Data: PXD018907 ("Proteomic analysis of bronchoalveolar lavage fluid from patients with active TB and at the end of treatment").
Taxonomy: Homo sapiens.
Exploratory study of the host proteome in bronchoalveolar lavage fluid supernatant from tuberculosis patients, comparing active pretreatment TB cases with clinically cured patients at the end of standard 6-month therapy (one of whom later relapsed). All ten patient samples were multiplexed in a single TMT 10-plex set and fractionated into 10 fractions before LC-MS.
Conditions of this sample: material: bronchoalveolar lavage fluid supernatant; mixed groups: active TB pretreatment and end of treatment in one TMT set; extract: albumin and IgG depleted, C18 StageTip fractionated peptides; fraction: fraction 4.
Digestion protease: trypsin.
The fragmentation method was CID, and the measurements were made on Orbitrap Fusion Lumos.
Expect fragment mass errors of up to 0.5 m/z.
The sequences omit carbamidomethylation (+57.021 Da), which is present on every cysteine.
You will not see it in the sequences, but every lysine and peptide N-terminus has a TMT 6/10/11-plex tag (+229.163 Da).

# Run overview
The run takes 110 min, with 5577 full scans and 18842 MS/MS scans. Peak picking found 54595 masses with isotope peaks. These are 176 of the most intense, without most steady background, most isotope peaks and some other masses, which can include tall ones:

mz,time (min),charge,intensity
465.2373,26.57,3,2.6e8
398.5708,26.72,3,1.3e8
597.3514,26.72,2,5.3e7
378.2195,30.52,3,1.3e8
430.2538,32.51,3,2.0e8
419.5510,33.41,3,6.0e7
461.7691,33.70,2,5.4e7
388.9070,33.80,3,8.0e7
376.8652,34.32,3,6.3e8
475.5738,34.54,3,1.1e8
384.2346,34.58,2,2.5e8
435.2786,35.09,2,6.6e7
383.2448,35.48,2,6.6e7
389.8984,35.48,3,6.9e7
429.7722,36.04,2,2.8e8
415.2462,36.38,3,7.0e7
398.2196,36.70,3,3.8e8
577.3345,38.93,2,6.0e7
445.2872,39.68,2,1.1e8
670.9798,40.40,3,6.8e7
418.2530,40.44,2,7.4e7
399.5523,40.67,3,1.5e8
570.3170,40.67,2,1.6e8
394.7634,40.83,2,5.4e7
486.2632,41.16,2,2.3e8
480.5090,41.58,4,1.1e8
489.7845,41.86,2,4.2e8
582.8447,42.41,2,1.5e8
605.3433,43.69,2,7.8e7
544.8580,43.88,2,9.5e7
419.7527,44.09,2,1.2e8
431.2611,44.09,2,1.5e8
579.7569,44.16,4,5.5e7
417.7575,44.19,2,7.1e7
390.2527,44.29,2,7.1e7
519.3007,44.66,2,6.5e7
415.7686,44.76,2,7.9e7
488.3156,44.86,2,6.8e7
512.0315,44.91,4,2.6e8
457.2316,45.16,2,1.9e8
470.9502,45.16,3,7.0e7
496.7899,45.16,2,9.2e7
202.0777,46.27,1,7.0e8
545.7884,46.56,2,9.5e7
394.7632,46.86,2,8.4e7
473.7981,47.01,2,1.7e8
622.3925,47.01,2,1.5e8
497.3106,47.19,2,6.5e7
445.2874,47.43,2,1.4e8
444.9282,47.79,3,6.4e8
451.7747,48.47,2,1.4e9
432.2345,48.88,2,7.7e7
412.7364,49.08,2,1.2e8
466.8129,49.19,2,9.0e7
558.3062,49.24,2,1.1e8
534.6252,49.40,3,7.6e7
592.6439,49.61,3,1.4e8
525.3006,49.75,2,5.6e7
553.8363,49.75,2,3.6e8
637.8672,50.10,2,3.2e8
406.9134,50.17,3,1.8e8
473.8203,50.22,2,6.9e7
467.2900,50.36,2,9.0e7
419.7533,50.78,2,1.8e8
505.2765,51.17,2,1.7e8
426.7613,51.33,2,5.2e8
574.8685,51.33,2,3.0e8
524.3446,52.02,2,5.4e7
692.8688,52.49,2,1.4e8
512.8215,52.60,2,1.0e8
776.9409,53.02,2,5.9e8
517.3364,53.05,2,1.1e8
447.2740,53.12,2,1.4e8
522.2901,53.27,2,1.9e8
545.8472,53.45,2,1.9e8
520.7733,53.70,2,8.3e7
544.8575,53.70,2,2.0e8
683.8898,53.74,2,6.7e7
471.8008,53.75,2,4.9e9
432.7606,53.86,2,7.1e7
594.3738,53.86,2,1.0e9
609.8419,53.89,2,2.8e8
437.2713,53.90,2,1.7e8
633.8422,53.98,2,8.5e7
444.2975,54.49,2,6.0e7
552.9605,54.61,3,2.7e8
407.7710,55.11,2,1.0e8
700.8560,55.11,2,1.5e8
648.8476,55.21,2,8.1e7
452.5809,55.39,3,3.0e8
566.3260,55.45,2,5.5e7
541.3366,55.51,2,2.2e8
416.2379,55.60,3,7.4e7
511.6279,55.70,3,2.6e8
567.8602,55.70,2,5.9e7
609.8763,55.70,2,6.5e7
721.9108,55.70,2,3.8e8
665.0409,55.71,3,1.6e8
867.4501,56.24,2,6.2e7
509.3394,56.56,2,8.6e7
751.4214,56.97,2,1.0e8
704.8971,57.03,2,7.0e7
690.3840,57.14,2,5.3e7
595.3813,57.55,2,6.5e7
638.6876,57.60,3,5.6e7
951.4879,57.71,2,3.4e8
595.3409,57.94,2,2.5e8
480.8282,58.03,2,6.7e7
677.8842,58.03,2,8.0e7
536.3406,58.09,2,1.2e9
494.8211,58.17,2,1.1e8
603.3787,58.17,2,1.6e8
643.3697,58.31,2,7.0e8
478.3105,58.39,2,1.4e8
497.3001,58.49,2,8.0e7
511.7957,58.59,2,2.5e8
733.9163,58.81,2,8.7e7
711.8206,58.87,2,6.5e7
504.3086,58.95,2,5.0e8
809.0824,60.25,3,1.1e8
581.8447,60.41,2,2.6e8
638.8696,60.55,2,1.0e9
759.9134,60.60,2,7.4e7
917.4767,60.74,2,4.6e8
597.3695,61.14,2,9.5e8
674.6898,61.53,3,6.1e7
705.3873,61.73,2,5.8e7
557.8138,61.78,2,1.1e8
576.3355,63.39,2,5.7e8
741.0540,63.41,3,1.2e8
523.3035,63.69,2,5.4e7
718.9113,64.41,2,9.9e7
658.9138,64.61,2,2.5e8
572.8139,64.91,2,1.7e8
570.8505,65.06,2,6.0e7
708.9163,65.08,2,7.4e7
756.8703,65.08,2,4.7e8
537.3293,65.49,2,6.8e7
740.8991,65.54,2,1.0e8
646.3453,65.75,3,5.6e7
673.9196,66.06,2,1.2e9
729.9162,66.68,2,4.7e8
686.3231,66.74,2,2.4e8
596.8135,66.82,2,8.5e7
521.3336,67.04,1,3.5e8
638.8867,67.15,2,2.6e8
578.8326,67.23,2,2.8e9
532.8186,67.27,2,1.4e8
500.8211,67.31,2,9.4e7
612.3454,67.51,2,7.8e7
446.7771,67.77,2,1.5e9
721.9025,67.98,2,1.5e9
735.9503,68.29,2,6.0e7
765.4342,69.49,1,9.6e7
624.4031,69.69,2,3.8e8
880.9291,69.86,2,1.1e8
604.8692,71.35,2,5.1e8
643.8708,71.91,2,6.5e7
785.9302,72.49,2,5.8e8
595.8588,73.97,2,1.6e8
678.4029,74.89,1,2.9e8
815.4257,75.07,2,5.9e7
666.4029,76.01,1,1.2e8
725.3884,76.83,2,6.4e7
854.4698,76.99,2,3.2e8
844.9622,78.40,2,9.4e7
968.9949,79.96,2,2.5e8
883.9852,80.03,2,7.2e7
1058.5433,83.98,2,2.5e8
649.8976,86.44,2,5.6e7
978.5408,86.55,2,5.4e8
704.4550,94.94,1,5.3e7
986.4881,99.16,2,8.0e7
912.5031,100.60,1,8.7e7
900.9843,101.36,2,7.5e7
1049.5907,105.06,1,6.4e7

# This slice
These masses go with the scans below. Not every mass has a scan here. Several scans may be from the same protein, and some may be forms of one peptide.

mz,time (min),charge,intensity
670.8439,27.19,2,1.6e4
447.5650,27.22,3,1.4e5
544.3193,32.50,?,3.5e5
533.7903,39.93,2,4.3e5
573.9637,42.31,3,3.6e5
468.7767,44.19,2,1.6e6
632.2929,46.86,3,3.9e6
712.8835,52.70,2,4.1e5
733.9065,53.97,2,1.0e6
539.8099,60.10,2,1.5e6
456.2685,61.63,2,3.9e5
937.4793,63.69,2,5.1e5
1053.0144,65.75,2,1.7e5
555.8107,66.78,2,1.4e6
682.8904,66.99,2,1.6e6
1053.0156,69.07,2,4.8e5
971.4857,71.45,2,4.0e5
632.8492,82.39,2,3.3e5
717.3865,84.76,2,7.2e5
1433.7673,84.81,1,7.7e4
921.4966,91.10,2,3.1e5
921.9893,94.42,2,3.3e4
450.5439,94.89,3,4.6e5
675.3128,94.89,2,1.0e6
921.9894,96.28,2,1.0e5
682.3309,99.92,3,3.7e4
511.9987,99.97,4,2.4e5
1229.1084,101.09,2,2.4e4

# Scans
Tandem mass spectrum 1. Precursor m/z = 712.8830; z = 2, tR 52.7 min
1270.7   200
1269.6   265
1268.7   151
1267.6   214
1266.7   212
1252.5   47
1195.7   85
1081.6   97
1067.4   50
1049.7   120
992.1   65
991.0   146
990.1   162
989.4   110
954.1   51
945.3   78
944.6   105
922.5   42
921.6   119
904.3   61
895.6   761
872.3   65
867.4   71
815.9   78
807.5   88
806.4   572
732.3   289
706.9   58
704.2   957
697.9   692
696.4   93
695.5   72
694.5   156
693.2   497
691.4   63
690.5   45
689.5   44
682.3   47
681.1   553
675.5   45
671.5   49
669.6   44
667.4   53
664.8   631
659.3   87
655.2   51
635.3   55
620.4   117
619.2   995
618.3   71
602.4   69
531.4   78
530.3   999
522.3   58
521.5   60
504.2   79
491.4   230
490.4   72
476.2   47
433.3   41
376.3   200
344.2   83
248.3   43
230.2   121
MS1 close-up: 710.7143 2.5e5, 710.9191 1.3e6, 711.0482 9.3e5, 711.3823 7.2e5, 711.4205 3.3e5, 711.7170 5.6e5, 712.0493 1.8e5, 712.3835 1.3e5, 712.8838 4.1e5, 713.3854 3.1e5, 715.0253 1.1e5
Interpreted peaks:
376.3 → y1 +K
433.3 → y2 +G
530.3 → y3 +P
693.2 → y4 +Y
806.4 → y5 +I
921.6 → y6 +D
1081.6 → y7 +C
344.2 → b1 +N
504.2 → b2 +C
619.2 → b3 +D
732.3 → b4 +I
895.6 → b5 +Y
1049.7 → b7 +PG
675.5 → y4-H2O
602.4 → b3-NH3
476.2 → a2
867.4 → a5
704.2 → prec-H2O++
531.4 → y3 isotope
620.4 → b3 isotope
807.5 → y5 isotope
922.5 → y6 isotope
Proposed sequence: NCDIYPGK
Probability: 99%
Source protein: Kininogen-1 (KNG1, P01042)

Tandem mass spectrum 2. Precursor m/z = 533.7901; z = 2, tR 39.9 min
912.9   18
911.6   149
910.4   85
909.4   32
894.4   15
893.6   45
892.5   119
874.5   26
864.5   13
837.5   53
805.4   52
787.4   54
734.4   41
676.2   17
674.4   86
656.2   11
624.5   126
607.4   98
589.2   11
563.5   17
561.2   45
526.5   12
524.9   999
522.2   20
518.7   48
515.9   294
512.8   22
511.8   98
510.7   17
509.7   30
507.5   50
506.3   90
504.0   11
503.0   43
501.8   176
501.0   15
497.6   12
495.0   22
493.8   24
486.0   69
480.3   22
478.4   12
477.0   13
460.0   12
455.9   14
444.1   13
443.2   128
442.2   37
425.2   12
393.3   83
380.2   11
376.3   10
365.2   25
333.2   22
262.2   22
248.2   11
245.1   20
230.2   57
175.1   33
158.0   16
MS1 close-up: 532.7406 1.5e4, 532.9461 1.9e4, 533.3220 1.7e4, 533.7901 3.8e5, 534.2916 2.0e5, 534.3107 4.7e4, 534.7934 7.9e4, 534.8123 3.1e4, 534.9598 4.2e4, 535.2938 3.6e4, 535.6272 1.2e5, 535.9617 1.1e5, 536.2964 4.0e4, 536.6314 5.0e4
Interpreted peaks:
175.1 → y1 +R
262.2 → y2 +S
333.2 → y3 +A
561.2 → y5 +ID
506.3 → b2 +EF
734.4 → b4 +ID
805.4 → b5 +A
892.5 → b6 +S
787.4 → b5-H2O
874.5 → b6-H2O
524.9 → prec-H2O++
893.6 → b6 isotope
Proposed sequence: EFIDASR
Probability: 85%
Source protein: Catenin alpha-1 (CTNNA1, P35221) (or a close relative)

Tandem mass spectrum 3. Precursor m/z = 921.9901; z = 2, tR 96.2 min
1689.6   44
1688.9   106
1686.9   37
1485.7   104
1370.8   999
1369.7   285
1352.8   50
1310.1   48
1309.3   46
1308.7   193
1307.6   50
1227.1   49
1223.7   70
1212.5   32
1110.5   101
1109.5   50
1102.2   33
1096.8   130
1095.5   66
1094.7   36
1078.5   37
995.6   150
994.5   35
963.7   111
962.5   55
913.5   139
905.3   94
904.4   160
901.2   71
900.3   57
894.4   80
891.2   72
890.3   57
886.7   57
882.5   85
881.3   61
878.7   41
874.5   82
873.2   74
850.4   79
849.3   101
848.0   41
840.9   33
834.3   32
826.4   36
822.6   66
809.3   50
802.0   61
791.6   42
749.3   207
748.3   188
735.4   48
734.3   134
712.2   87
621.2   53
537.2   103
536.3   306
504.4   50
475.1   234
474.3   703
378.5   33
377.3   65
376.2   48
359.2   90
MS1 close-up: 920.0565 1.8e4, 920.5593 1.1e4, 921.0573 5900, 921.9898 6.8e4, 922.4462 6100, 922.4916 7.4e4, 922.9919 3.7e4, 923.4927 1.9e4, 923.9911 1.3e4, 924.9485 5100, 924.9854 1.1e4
Interpreted peaks:
376.2 → y1 +K
536.3 → y2 +C
748.3 → y4 +PD
849.3 → y5 +T
962.5 → y6 +L
1109.5 → y7 +F
1369.7 → y9 +FL
359.2 → b1 +E
474.3 → b2 +N(deam)
621.2 → b3 +F
734.3 → b4 +L
881.3 → b5 +F
994.5 → b6 +L
1095.5 → b7 +T
1307.6 → b9 +PD
1352.8 → y9-NH3
1078.5 → b7-NH3
475.1 → b2 isotope
537.2 → y2 isotope
735.4 → b4 isotope
Proposed sequence: EN(deam)FLFLTPDCK
Probability: 99%
Source protein: Kininogen-1 (KNG1, P01042)

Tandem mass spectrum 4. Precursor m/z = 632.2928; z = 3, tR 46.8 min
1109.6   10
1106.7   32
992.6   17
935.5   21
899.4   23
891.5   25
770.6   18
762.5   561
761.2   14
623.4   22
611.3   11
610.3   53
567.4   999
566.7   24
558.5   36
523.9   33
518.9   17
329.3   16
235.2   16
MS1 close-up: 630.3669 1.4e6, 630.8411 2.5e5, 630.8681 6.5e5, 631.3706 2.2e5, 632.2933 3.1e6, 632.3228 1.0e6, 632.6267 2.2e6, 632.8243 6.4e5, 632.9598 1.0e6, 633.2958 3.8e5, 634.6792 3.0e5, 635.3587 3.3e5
Interpreted peaks: nothing assigned
Proposed sequence: none found

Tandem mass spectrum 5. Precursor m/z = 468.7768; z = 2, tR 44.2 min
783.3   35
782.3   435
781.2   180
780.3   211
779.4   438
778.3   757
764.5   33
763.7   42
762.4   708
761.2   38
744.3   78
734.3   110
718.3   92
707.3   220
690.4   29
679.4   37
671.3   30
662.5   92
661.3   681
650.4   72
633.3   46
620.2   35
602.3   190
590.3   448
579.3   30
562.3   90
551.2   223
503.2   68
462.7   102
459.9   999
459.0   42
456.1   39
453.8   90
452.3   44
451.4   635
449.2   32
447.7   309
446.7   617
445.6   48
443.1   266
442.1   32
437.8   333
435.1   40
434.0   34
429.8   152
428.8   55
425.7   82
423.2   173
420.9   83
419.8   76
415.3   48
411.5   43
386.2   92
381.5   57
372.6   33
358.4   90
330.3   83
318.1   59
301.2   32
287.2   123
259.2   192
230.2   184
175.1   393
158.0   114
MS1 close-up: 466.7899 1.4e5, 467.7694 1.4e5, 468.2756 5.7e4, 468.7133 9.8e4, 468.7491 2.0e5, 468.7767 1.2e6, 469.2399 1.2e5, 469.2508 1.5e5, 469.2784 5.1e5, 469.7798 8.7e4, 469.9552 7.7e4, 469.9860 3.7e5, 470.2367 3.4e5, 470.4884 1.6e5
Interpreted peaks:
175.1 → y1 +R
551.2 → y5
650.4 → y6 +V
287.2 → b1 +G
386.2 → b2 +V
443.1 → b3 +G
590.3 → b4 +F
661.3 → b5 +A
762.4 → b6 +T
158.0 → y1-NH3
744.3 → b6-H2O
358.4 → a2
415.3 → a3
562.3 → a4
259.2 → a1 or y2-NH3
459.9 → prec-H2O++
662.5 → b5 isotope
Proposed sequence: GVGFATR
Probability: 99%
Source protein: Fatty acid-binding protein, adipocyte (FABP4, P15090) (or a close relative)

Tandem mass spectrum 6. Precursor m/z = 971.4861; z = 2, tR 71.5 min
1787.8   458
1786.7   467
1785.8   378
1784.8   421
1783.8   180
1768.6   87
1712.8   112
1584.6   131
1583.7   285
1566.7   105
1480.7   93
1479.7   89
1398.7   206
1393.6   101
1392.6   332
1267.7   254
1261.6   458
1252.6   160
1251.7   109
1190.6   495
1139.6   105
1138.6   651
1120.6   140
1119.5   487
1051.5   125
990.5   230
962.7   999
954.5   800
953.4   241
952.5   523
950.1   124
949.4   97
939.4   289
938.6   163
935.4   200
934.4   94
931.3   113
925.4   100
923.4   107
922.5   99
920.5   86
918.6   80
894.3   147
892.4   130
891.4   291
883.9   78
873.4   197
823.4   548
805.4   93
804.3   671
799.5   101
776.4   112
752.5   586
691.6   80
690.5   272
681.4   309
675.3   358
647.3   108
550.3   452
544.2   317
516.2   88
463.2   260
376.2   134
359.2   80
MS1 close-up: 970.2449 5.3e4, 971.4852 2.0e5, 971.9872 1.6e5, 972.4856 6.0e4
Interpreted peaks:
376.2 → y1 +K
463.2 → y2 +S
550.3 → y3 +S
681.4 → y4 +M
752.5 → y5 +A
823.4 → y6 +A
952.5 → y7 +E
1051.5 → y8 +V
1138.6 → y9 +S
1267.7 → y10 +E
1398.7 → y11 +M
1583.7 → y13 +GQ
359.2 → b1 +E
544.2 → b3 +GQ
675.3 → b4 +M
804.3 → b5 +E
891.4 → b6 +S
990.5 → b7 +V
1119.5 → b8 +E
1190.6 → b9 +A
1261.6 → b10 +A
1392.6 → b11 +M
1479.7 → b12 +S
1566.7 → b13 +S
935.4 → y7-NH3
873.4 → b6-H2O
516.2 → a3
647.3 → a4
776.4 → a5
962.7 → prec-H2O++
805.4 → b5 isotope
892.4 → b6 isotope
953.4 → y7 isotope
1139.6 → y9 isotope
1393.6 → b11 isotope
1480.7 → b12 isotope
1584.6 → y13 isotope
Proposed sequence: EGQMESVEAAMSSK
Probability: 99%
Source protein: Thyroxine-binding globulin (SERPINA7, P05543)

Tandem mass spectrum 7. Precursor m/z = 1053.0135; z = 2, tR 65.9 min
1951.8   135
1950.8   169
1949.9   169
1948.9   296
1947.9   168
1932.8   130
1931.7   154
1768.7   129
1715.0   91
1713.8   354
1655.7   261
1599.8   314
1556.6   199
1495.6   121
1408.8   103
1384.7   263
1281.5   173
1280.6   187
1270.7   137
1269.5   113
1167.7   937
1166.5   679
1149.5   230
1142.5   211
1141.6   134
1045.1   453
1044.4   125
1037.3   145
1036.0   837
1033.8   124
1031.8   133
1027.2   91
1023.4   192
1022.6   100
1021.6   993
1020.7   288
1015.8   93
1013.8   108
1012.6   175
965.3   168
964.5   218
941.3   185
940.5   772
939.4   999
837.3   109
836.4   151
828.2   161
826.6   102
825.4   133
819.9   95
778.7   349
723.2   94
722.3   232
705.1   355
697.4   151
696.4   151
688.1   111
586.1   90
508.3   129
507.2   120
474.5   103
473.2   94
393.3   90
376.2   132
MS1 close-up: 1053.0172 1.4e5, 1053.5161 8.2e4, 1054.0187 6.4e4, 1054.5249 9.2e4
Interpreted peaks:
697.4 → y5
825.4 → y6 +Q
939.4 → y7 +N
1141.6 → y9 +SN(deam)
1269.5 → y10 +Q
393.3 → b1 +Y
507.2 → b2 +N
722.3 → b4 +SQ
836.4 → b5 +N
964.5 → b6 +Q
1166.5 → b8 +SN(deam)
1280.6 → b9 +N
1149.5 → b8-NH3
1023.4 → a7
723.2 → b4 isotope
965.3 → b6 isotope
1281.5 → b9 isotope
Proposed sequence: YNSQNQSN(deam)NQFVLYR
Probability: 98%
Source protein: Kininogen-1 (KNG1, P01042)

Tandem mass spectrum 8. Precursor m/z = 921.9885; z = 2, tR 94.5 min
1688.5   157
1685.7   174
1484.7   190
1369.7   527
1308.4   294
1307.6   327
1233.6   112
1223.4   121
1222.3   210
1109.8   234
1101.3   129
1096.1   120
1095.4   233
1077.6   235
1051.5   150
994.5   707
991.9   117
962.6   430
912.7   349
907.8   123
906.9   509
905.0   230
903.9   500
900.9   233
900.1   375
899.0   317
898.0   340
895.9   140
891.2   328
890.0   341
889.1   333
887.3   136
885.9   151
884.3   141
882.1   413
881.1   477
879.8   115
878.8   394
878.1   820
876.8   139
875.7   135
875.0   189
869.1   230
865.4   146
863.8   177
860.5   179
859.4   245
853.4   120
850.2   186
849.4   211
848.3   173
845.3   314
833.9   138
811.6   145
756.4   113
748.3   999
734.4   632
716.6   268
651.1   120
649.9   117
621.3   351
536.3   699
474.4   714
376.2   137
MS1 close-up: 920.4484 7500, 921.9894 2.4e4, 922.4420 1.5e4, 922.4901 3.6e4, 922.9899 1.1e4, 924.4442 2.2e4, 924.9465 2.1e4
The same precursor as scan 3, but 2 min earlier. Shared peaks include that scan's b7, b9, y1, y2, y4, y5, y6 and y9.
Interpreted peaks:
376.2 → y1 +K
536.3 → y2 +C
651.1 → y3 +D
748.3 → y4 +P
849.4 → y5 +T
962.6 → y6 +L
1369.7 → y9 +FLF
1484.7 → y10 +N(deam)
474.4 → b2 +EN(deam)
621.3 → b3 +F
734.4 → b4 +L
994.5 → b6 +FL
1095.4 → b7 +T
1307.6 → b9 +PD
1077.6 → b7-H2O
853.4 → a5
912.7 → prec-H2O++
1308.4 → b9 isotope
Proposed sequence: EN(deam)FLFLTPDCK
Probability: 99%
Source protein: Kininogen-1 (KNG1, P01042)

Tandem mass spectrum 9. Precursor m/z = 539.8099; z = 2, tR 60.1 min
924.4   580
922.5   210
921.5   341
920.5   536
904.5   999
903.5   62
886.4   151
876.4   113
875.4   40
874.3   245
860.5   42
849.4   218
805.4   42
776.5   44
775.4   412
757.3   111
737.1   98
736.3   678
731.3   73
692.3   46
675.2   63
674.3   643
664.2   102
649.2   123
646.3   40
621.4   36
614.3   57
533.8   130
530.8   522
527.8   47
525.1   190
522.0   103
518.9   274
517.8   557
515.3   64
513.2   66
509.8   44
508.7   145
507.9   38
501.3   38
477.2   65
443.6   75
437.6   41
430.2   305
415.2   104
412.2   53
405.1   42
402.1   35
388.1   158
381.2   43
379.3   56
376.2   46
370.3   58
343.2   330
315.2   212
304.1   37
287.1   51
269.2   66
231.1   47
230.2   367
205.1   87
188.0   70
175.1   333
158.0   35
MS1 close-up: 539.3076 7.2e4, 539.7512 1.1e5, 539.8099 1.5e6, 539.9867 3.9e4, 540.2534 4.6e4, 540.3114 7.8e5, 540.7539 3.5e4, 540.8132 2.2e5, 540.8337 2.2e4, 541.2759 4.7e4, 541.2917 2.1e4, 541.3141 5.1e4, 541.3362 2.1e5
Interpreted peaks:
175.1 → y1 +R
304.1 → y2 +E
405.1 → y3 +T
649.2 → y5 +IM
736.3 → y6 +S
343.2 → b1 +I
430.2 → b2 +S
674.3 → b4 +IM
775.4 → b5 +T
904.5 → b6 +E
158.0 → y1-NH3
287.1 → y2-NH3
388.1 → y3-NH3
412.2 → b2-H2O
757.3 → b5-H2O
886.4 → b6-H2O
315.2 → a1
515.3 → a3
646.3 → a4
530.8 → prec-H2O++
675.2 → b4 isotope
737.1 → y6 isotope
776.5 → b5 isotope
Proposed sequence: ISIMTER
Probability: 95%
Source protein: Annexin A2 (ANXA2, P07355) (or a close relative)

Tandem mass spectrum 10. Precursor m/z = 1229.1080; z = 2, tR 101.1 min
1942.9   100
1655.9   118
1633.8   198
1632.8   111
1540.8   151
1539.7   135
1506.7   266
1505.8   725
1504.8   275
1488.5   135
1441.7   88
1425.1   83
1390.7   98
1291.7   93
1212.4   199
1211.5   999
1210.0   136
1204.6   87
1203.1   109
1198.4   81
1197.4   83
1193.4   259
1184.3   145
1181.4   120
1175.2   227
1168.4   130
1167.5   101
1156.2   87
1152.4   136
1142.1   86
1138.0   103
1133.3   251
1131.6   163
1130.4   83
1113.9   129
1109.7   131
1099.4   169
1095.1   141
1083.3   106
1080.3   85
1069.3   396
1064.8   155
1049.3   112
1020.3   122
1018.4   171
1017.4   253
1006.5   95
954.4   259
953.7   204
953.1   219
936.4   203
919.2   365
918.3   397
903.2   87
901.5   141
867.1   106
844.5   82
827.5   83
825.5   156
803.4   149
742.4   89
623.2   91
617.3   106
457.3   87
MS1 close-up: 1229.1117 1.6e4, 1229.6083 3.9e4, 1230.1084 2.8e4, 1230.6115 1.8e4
Interpreted peaks:
825.5 → y7
953.7 → y8 +Q
1167.5 → y10 +VD
1539.7 → y13 +VLC
457.3 → b2 +NL
617.3 → b3 +C
803.4 → b4 +W
918.3 → b5 +D
1017.4 → b6 +V
1130.4 → b7 +L
1504.8 → b10 +CVD
1632.8 → b11 +Q
936.4 → y8-NH3
901.5 → b5-NH3
1018.4 → b6 isotope
1540.8 → y13 isotope
Proposed sequence: NLCWDVLCVDQPLVEDPR
Probability: 99%
Source protein: Lysosomal alpha-mannosidase (MAN2B1, O00754)

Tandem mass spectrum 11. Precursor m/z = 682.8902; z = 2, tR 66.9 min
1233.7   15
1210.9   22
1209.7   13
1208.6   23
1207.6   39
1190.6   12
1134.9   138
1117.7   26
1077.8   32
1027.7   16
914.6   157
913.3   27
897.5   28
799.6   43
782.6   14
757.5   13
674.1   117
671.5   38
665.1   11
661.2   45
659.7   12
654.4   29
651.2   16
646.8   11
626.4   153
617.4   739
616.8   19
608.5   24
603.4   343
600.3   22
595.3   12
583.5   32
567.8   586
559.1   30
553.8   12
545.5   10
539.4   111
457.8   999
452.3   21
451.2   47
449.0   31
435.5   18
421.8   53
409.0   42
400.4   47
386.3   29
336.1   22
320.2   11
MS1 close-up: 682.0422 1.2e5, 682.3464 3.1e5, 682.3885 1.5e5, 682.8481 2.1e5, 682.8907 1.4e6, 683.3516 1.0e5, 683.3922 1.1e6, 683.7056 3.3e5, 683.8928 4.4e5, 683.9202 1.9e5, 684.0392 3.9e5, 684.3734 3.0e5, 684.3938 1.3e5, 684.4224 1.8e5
Interpreted peaks:
451.2 → y4
386.3 → b1 +R
600.3 → b3 +TI
671.5 → b4 +A
799.6 → b5 +Q
914.6 → b6 +D
457.8 → b6++
1077.8 → b7 +Y
539.4 → b7++
1134.9 → b8 +G
567.8 → b8++
1233.7 → b9 +V
617.4 → b9++
583.5 → b3-NH3
654.4 → b4-NH3
897.5 → b6-NH3
1117.7 → b8-NH3
674.1 → prec-H2O++
Proposed sequence: RTIAQDYGVL
Probability: 99%
Source protein: Peroxiredoxin-1 (PRDX1, Q06830)

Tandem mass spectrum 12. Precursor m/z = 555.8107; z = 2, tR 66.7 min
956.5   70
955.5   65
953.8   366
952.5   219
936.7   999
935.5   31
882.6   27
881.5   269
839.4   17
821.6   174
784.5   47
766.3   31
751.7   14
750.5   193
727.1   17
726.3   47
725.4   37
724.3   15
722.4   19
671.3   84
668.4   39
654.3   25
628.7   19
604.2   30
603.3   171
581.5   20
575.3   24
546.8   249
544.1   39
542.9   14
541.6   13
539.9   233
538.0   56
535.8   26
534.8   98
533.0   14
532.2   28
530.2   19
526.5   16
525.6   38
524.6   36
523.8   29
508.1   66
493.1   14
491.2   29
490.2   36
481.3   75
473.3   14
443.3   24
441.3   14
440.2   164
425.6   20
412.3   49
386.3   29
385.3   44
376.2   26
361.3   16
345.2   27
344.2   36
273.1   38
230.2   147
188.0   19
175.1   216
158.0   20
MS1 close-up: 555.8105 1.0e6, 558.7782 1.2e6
Interpreted peaks:
175.1 → y1 +R
508.1 → y4 +FAD
671.3 → y5 +Y
784.5 → y6 +L
440.2 → b2 +PL
603.3 → b3 +Y
750.5 → b4 +F
821.6 → b5 +A
936.7 → b6 +D
158.0 → y1-NH3
273.1 → y2-NH3
344.2 → y3-NH3
490.2 → y4-H2O
654.3 → y5-NH3
766.3 → y6-H2O
412.3 → a2
575.3 → a3
546.8 → prec-H2O++
441.3 → b2 isotope
604.2 → b3 isotope
751.7 → b4 isotope
Proposed sequence: PLYFADR
Probability: 99%
Source protein: Annexin A2 (ANXA2, P07355)

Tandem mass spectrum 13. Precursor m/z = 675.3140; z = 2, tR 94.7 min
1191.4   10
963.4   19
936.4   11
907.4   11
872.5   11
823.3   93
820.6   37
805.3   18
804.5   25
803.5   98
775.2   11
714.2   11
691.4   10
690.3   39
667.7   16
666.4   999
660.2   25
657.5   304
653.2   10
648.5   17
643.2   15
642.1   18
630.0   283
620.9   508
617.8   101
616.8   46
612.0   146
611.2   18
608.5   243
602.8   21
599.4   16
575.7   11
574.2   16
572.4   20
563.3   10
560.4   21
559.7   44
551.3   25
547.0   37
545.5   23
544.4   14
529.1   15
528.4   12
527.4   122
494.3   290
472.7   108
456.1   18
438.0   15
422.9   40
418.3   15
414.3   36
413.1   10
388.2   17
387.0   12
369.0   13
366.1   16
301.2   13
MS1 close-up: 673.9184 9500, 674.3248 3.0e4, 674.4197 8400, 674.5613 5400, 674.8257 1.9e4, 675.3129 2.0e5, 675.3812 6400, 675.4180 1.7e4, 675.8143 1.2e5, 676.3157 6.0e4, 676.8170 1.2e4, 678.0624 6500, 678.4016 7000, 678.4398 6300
Interpreted peaks:
547.0 → y5
660.2 → y6 +L
823.3 → y7 +Y
414.3 → b2 +AL
527.4 → b3 +L
690.3 → b4 +Y
803.5 → b5 +L
666.4 → prec-H2O++
528.4 → b3 isotope
691.4 → b4 isotope
804.5 → b5 isotope
Proposed sequence: ALLYLCGGDD with an aluminium ion in place of three protons (+23.958 Da) (unlocalised)
Probability: 90%
Source protein: Annexin A2 (ANXA2, P07355) (or a close relative)

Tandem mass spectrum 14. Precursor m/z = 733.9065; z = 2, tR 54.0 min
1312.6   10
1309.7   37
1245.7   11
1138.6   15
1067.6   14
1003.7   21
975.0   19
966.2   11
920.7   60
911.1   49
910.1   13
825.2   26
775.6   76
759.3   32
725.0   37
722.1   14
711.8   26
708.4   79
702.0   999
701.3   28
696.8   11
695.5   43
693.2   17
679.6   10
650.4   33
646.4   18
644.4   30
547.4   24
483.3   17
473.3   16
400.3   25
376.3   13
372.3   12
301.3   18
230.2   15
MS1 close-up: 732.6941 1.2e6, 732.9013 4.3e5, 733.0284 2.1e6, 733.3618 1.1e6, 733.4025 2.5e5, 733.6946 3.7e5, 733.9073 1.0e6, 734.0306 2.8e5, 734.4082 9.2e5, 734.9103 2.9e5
Interpreted peaks:
708.4 → y4
920.7 → y6 +PD
301.3 → b1 +A
400.3 → b2 +V
547.4 → b3 +M(ox)
644.4 → b4 +P
759.3 → b5 +D
372.3 → a2
725.0 → prec-H2O++
Proposed sequence: AVM(ox)PDGQFK
Probability: 85%
Source protein: Peroxiredoxin-1 (PRDX1, Q06830)

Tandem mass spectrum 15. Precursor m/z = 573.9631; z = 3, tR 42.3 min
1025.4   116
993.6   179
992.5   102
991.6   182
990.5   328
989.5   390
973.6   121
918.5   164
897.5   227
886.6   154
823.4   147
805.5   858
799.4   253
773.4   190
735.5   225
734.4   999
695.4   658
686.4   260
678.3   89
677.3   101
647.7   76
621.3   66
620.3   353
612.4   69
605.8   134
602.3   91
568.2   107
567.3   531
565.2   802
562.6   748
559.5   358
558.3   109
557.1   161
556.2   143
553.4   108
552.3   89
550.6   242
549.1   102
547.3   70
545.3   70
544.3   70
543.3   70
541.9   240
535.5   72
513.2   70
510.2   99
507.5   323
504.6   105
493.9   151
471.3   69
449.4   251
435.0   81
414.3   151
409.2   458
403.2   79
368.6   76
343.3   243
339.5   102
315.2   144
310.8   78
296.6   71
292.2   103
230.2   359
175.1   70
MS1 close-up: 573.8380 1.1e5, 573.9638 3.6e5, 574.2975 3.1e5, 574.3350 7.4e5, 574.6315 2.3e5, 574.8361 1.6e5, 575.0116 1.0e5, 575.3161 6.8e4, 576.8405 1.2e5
Interpreted peaks:
175.1 → y1 +R
409.2 → y3 +PH
510.2 → y4 +T
567.3 → y5 +G
695.4 → y6 +Q
823.4 → y7 +Q
493.9 → y8++ +Y
550.6 → y9++ +N
620.3 → b3 +NYI
310.8 → b3++
734.4 → b4 +N
897.5 → b5 +Y
449.4 → b5++
1025.4 → b6 +Q
513.2 → b6++
605.8 → b8++ +QG
773.4 → b11++ +TPH
677.3 → y6-H2O
403.2 → y7-H2O++
602.3 → b3-H2O
568.2 → y5 isotope
621.3 → b3 isotope
735.5 → b4 isotope
Proposed sequence: NYINYQQGTPHR
Probability: 99%
Source protein: Latexin (LXN, Q9BS40)

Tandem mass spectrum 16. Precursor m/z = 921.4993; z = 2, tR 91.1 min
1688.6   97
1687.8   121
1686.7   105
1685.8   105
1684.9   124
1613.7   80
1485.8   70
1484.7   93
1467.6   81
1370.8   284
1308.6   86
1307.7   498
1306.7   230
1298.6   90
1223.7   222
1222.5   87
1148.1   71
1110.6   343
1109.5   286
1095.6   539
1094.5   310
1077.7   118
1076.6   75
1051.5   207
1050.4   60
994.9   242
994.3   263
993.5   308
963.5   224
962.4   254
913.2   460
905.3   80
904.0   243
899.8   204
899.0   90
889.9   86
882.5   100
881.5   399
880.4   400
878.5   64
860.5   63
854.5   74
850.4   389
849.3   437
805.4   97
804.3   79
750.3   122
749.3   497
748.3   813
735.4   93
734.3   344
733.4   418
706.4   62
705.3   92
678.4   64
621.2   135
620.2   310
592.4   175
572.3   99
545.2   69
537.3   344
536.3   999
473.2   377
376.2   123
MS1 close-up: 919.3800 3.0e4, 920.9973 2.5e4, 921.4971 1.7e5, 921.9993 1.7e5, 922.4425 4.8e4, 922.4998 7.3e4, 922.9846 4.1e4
Against scan 8, the neutral mass is about 0.98 Da lighter. The peaks in common include that scan's y1, y2, y4, y5 and y6.
Interpreted peaks:
376.2 → y1 +K
536.3 → y2 +C
748.3 → y4 +PD
849.3 → y5 +T
962.4 → y6 +L
1109.5 → y7 +F
1222.5 → y8 +L
473.2 → b2 +EN
620.2 → b3 +F
733.4 → b4 +L
880.4 → b5 +F
993.5 → b6 +L
1094.5 → b7 +T
1306.7 → b9 +PD
1076.6 → b7-H2O
592.4 → a3
705.3 → a4
537.3 → y2 isotope
621.2 → b3 isotope
749.3 → y4 isotope
Proposed sequence: ENFLFLTPDCK
Probability: 99%
Source protein: Kininogen-1 (KNG1, P01042)

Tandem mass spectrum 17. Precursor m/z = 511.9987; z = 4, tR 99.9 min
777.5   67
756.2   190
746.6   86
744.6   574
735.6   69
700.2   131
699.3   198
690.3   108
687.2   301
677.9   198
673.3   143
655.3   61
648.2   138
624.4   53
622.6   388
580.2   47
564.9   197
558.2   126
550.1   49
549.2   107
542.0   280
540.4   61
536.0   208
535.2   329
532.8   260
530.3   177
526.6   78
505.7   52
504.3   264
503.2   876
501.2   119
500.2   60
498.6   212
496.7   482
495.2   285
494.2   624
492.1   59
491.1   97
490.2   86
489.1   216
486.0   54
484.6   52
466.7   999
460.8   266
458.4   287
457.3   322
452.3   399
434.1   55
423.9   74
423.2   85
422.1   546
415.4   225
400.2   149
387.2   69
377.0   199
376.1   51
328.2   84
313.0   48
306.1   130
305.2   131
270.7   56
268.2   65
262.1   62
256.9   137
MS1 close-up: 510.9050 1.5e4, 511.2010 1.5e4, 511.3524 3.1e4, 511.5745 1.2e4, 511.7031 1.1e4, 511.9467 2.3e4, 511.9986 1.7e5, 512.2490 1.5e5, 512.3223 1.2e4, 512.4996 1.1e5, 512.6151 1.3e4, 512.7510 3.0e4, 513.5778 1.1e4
Interpreted peaks:
262.1 → y2 +SR
422.1 → y3 +C
535.2 → y4 +I
268.2 → y4++
648.2 → y5 +I
564.9 → y9++
622.6 → y10++ +D
687.2 → y11++ +E
744.6 → y12++ +D
400.2 → b2 +GL
457.3 → b3 +G
558.2 → b4 +T
673.3 → b5 +D
503.2 → b8++ +EDS
699.3 → b11++ +LIE(ca)
756.2 → b12++ +I
655.3 → b5-H2O
423.2 → y3 isotope
Proposed sequence: GLGTDEDSLIEIICSR, carrying a calcium ion in place of two protons (+37.947 Da) at an undetermined site
Probability: 90%
Source protein: Annexin A2 (ANXA2, P07355) (or a close relative)

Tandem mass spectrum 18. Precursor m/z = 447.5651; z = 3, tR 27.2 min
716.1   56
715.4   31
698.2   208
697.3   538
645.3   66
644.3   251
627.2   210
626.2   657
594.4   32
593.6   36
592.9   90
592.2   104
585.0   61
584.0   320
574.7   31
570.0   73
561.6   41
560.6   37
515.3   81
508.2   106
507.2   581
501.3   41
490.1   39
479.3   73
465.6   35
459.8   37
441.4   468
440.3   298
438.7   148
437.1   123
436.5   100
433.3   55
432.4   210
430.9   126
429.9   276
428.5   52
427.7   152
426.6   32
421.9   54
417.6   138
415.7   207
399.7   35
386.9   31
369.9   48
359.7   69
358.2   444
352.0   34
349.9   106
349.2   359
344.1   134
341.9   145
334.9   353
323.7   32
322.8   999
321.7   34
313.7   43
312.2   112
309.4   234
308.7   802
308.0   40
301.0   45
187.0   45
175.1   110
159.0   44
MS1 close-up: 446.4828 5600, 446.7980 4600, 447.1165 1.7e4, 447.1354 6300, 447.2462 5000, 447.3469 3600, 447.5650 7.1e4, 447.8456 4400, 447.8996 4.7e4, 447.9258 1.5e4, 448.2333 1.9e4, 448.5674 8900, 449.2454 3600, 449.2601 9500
Interpreted peaks:
175.1 → y1 +R
312.2 → y2 +H
626.2 → y4 +WQ
697.3 → y5 +A
349.2 → y5++
417.6 → y6++ +H
344.1 → b1 +N
507.2 → b2 +Y
644.3 → b3 +H
322.8 → b3++
715.4 → b4 +A
358.2 → b4++
515.3 → b6++ +WQ
584.0 → b7++ +H
479.3 → a2
441.4 → prec-H2O+++
159.0 → imm(W)
508.2 → b2 isotope
627.2 → y4 isotope
645.3 → b3 isotope
698.2 → y5 isotope
Proposed sequence: NYHAWQHR
Probability: 99%
Source protein: Protein farnesyltransferase/geranylgeranyltransferase type-1 subunit alpha (FNTA, P49354)

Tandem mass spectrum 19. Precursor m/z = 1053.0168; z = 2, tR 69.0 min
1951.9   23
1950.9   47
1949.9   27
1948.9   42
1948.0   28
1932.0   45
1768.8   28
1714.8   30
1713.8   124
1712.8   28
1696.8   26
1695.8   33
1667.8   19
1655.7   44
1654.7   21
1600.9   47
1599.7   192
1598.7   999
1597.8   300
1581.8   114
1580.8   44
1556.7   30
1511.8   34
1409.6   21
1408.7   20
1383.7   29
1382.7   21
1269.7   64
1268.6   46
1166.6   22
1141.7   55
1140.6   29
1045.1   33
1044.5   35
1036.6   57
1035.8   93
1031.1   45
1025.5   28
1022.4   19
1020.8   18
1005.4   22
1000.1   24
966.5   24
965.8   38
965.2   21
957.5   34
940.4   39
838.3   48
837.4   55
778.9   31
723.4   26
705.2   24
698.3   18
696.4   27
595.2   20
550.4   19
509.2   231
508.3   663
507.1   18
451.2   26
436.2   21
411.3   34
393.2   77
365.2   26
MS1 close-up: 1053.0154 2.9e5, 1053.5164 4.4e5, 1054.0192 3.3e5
Interpreted peaks:
451.2 → y3 +LYR
550.4 → y4 +V
1140.6 → y9
1268.6 → y10 +Q
1382.7 → y11 +N
1597.8 → y13 +SQ
1712.8 → y14 +N(deam)
393.2 → b1 +Y
508.3 → b2 +N(deam)
595.2 → b3 +S
723.4 → b4 +Q
837.4 → b5 +N
1166.6 → b8 +QSN
1408.7 → b10 +NQ
1654.7 → b12 +FV
1580.8 → y13-NH3
1695.8 → y14-NH3
365.2 → a1
509.2 → b2 isotope
1409.6 → b10 isotope
1696.8 → y14-NH3 isotope
Proposed sequence: YN(deam)SQNQSNNQFVLYR
Probability: 95%
Source protein: Kininogen-1 (KNG1, P01042)

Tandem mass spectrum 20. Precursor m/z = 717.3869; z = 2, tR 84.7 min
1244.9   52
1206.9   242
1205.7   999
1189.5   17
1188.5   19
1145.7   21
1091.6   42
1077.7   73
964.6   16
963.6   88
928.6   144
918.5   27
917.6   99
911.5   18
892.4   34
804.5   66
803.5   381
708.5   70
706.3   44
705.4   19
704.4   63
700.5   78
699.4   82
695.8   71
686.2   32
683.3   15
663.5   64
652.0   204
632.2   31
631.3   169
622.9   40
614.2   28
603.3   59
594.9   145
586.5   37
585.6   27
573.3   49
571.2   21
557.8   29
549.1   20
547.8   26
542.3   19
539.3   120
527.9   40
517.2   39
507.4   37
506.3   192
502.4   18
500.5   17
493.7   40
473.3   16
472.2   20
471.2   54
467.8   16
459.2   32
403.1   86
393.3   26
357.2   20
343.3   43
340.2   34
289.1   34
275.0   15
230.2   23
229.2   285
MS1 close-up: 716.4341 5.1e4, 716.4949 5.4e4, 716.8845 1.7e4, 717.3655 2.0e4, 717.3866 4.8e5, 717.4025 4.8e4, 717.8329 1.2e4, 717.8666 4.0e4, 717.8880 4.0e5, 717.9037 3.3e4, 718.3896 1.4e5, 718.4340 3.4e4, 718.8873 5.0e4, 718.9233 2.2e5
Interpreted peaks:
229.2 → y2 +PL
357.2 → y3 +Q
517.2 → y4 +C
631.3 → y5 +N
928.6 → y8 +PTV
1091.6 → y9 +Y
343.3 → b1 +I
506.3 → b2 +Y
603.3 → b3 +P
704.4 → b4 +T
803.5 → b5 +V
917.6 → b6 +N
1077.7 → b7 +C
1205.7 → b8 +Q
340.2 → y3-NH3
708.5 → prec-H2O++
507.4 → b2 isotope
632.2 → y5 isotope
705.4 → b4 isotope
804.5 → b5 isotope
918.5 → b6 isotope
1206.9 → b8 isotope
Proposed sequence: IYPTVNCQPL
Probability: 99%
Source protein: Kininogen-1 (KNG1, P01042)

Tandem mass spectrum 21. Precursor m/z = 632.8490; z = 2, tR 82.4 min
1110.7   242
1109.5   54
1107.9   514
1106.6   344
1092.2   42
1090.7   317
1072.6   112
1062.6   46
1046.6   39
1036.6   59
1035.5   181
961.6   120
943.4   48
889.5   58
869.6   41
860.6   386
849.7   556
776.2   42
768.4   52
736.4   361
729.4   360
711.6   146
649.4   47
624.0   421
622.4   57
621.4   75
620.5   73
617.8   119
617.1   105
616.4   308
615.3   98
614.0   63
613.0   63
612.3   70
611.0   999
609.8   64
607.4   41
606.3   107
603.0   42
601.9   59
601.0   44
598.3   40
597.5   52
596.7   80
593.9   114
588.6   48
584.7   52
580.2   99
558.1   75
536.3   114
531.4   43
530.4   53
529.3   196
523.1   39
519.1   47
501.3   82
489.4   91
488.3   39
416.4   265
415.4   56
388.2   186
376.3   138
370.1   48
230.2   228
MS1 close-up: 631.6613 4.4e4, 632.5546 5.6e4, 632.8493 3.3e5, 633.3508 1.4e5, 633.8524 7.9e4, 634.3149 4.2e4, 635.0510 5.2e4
Against scan 9, the neutral mass is about 186.08 Da heavier. The peaks in common include that scan's y5 and y6. Moved by the same mass: scan 9's b1 to 529.3 (b2 here), b2 to 616.4 (b3 here), b4 to 860.6 (b5 here), b5 to 961.6 (b6 here), b6 to 1090.7 (b7 here).
Interpreted peaks:
536.3 → y4
649.4 → y5 +I
736.4 → y6 +S
849.7 → y7 +I
416.4 → b1 +W
529.3 → b2 +I
616.4 → b3 +S
729.4 → b4 +I
860.6 → b5 +M
961.6 → b6 +T
1090.7 → b7 +E
711.6 → b4-H2O
1072.6 → b7-H2O
501.3 → a2
588.6 → a3
388.2 → a1 or y3-NH3
624.0 → prec-H2O++
530.4 → b2 isotope
Proposed sequence: WISIMTER
Probability: 99%
Source protein: Annexin A2 (ANXA2, P07355) (or a close relative)

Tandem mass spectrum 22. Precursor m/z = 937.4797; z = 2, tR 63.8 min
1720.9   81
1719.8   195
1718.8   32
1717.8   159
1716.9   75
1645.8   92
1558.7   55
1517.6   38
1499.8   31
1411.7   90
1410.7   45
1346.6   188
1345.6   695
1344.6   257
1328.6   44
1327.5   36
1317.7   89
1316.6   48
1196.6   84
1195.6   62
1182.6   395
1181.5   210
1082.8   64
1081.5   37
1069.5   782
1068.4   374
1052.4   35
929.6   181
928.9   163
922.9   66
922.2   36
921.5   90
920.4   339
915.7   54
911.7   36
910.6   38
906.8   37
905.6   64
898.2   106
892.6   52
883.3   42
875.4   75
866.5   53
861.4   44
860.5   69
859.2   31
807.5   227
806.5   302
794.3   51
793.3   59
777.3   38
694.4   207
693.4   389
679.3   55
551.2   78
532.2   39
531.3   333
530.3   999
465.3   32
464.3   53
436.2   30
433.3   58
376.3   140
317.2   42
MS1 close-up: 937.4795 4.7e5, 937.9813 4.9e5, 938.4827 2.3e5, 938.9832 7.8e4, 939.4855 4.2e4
Relative to scan 1, the neutral mass is about 449.19 Da heavier. The peaks in common include scan 1's y1, y2, y3, y4, y5 and y7. Moved by the same mass: that scan's b1 to 793.3 (b5 here), b3 to 1068.4 (b7 here), b4 to 1181.5 (b8 here), b5 to 1344.6 (b9 here).
Interpreted peaks:
376.3 → y1 +K
433.3 → y2 +G
530.3 → y3 +P
693.4 → y4 +Y
806.5 → y5 +I
1081.5 → y7 +CD
1195.6 → y8 +N
1410.7 → y10 +SQ
317.2 → b1 +S
464.3 → b2 +F
551.2 → b3 +S
679.3 → b4 +Q
793.3 → b5 +N
1068.4 → b7 +CD
1181.5 → b8 +I
1344.6 → b9 +Y
436.2 → a2
1316.6 → a9
531.3 → y3 isotope
694.4 → y4 isotope
Proposed sequence: SFSQNCDIYPGK
Probability: 99%
Source protein: Kininogen-1 (KNG1, P01042)

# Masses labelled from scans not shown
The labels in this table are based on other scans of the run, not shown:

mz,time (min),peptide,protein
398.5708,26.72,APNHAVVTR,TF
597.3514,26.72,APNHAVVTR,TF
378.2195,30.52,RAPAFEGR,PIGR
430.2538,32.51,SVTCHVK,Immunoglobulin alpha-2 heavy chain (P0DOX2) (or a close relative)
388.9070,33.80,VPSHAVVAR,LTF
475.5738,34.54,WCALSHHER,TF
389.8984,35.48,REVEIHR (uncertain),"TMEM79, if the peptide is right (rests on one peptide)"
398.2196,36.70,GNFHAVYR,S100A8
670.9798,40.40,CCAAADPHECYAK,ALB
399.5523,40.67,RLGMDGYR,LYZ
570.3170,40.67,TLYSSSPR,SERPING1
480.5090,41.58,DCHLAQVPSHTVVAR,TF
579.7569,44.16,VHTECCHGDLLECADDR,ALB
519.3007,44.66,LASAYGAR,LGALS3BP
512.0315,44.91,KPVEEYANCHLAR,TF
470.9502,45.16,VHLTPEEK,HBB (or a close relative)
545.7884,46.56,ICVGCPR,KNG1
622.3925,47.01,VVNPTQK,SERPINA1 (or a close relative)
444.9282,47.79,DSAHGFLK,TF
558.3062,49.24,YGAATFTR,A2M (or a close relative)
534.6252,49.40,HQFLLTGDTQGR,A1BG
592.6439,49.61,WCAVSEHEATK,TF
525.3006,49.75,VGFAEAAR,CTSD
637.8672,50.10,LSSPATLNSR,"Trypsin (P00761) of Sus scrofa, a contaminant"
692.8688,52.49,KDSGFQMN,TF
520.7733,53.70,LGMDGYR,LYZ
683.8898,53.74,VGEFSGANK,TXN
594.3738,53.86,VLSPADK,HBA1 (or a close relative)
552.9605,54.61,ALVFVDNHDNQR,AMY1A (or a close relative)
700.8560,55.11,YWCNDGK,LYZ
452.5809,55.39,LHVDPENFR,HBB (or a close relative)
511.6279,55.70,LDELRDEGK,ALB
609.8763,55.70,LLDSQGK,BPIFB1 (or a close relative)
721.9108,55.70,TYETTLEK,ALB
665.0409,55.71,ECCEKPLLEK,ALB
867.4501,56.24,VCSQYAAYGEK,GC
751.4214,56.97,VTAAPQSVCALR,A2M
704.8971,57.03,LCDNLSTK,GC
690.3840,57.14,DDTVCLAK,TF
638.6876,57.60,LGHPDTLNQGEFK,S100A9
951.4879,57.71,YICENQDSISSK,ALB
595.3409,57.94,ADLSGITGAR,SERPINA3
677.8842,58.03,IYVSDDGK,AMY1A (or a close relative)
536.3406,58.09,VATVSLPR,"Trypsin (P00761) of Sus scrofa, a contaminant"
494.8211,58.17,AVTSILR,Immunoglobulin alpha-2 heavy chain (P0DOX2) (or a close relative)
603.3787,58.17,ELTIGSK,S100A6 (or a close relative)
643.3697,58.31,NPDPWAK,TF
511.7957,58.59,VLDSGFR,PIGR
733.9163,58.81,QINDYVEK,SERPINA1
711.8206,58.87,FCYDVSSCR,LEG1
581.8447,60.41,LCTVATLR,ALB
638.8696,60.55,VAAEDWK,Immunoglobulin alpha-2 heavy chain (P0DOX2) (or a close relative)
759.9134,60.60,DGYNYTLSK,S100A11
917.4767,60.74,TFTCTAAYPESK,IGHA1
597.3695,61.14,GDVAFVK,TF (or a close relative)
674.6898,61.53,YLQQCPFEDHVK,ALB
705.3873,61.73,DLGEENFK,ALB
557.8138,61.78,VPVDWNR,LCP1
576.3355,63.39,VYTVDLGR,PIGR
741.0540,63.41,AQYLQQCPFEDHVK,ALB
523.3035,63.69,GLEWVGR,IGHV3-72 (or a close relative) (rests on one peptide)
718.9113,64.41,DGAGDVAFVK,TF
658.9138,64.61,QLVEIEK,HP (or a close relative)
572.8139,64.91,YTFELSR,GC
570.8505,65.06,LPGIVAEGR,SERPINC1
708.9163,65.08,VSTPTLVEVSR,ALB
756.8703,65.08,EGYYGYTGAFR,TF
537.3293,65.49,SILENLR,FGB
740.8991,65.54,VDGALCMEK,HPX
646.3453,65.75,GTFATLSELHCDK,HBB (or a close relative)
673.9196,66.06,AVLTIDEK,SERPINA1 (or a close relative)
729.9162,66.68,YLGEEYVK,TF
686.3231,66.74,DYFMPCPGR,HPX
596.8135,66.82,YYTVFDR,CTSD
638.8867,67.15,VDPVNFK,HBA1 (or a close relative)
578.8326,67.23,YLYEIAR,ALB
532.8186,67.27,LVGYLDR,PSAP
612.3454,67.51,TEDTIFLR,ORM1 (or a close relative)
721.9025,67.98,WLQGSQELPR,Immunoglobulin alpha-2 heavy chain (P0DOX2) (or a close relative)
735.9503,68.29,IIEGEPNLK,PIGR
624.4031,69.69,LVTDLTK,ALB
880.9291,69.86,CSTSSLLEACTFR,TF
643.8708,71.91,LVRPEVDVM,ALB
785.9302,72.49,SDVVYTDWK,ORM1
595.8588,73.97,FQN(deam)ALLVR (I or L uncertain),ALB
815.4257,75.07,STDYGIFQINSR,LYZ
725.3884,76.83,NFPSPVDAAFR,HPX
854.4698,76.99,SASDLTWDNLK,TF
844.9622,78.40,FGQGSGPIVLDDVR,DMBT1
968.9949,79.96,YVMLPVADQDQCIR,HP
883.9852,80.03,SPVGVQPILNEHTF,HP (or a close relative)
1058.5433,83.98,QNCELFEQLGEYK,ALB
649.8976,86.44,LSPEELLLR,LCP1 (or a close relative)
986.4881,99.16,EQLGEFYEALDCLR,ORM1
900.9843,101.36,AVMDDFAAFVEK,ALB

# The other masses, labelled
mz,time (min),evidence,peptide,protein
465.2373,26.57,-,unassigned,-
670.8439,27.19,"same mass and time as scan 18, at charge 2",NYHAWQHR,FNTA
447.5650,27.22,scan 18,NYHAWQHR,FNTA
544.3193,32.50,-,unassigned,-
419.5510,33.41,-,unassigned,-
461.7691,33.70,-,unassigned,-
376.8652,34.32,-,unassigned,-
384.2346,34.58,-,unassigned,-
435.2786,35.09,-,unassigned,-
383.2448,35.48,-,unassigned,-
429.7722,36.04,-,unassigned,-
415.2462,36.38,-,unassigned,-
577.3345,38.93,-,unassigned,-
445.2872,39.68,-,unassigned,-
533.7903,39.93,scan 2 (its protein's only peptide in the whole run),EFIDASR,CTNNA1 (or a close relative) (rests on one peptide)
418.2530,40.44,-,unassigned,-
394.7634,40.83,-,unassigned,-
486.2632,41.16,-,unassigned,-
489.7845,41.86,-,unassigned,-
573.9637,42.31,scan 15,NYINYQQGTPHR,LXN
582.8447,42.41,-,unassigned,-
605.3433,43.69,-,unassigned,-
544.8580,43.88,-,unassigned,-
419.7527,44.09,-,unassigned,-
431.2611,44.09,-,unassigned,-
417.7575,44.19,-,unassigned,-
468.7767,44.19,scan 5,GVGFATR,FABP4 (or a close relative)
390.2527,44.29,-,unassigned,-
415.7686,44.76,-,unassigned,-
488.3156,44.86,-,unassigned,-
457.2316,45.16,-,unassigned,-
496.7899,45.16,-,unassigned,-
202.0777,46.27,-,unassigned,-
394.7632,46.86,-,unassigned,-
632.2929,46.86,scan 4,unassigned,-
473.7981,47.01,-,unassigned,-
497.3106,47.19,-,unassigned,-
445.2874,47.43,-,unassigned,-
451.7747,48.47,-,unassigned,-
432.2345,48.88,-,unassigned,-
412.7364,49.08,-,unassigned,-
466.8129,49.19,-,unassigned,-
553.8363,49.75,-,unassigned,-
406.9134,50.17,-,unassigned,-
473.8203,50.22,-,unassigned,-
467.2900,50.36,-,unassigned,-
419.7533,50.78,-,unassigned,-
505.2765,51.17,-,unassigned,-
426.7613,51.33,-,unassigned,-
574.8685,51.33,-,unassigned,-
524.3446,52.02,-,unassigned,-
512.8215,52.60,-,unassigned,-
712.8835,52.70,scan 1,NCDIYPGK,KNG1
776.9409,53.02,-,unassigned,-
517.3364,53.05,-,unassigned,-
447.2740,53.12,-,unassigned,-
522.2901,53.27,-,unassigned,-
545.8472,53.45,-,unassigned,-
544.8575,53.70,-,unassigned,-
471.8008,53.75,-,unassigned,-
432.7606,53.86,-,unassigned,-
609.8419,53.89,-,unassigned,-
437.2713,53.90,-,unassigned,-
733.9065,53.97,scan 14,AVM(ox)PDGQFK,PRDX1
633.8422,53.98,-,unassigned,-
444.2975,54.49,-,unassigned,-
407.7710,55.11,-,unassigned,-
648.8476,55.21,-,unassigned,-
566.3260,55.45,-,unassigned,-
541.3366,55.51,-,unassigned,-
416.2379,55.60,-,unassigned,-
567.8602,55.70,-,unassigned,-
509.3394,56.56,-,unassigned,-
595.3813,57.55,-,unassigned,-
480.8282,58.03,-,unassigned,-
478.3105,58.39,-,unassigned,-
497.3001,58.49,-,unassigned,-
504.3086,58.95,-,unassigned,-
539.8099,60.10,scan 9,ISIMTER,ANXA2 (or a close relative)
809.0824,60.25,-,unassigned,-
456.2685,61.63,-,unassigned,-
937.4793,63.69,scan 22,SFSQNCDIYPGK,KNG1
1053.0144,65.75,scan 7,YNSQNQSN(deam)NQFVLYR,KNG1
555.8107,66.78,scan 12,PLYFADR,ANXA2
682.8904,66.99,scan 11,RTIAQDYGVL,PRDX1
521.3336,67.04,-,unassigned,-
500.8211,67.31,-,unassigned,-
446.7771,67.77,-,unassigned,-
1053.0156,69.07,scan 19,YN(deam)SQNQSNNQFVLYR,KNG1
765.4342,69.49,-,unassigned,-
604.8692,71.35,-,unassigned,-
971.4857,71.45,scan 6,EGQMESVEAAMSSK,SERPINA7
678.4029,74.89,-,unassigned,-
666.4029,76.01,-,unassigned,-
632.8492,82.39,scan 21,WISIMTER,ANXA2 (or a close relative)
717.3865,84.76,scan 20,IYPTVNCQPL,KNG1
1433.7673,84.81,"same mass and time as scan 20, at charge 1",IYPTVNCQPL,KNG1
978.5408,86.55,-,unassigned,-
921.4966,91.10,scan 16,ENFLFLTPDCK,KNG1
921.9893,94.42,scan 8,EN(deam)FLFLTPDCK,KNG1
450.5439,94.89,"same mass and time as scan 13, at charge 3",ALLYLCGGDD with an aluminium ion in place of three protons (+23.958 Da); the site is not settled,ANXA2 (or a close relative)
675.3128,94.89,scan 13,"ALLYLCGGDD, carrying an aluminium ion in place of three protons (+23.958 Da) at an undetermined site",ANXA2 (or a close relative)
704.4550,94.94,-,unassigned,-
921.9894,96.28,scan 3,EN(deam)FLFLTPDCK,KNG1
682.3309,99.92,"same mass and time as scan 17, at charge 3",GLGTDEDSLIEIICSR + a calcium ion in place of two protons (+37.947 Da) (site open),ANXA2 (or a close relative)
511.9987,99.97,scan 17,GLGTDEDSLIEIICSR with a calcium ion in place of two protons (+37.947 Da) (unlocalised),ANXA2 (or a close relative)
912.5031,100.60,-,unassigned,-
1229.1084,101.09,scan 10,NLCWDVLCVDQPLVEDPR,MAN2B1
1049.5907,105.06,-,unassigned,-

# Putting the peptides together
- Scans 1, 3, 7, 8, 16, 19, 20 and 22: 5 peptides of Kininogen-1 (KNG1, P01042). These scans cover residues 44-58, 209-219, 243-254 and 364-373 of its 644 residues.
- Scans 9, 12, 13, 17 and 21: 5 peptides of Annexin A2 (ANXA2, P07355). These scans cover residues 120-135, 213-220, 267-273 and 330-339 of its 339 residues. 4 of the peptides could also come from a close relative.
- Scans 11 and 14: 2 peptides of Peroxiredoxin-1 (PRDX1, Q06830). These scans cover residues 19-27 and 110-119 of its 199 residues.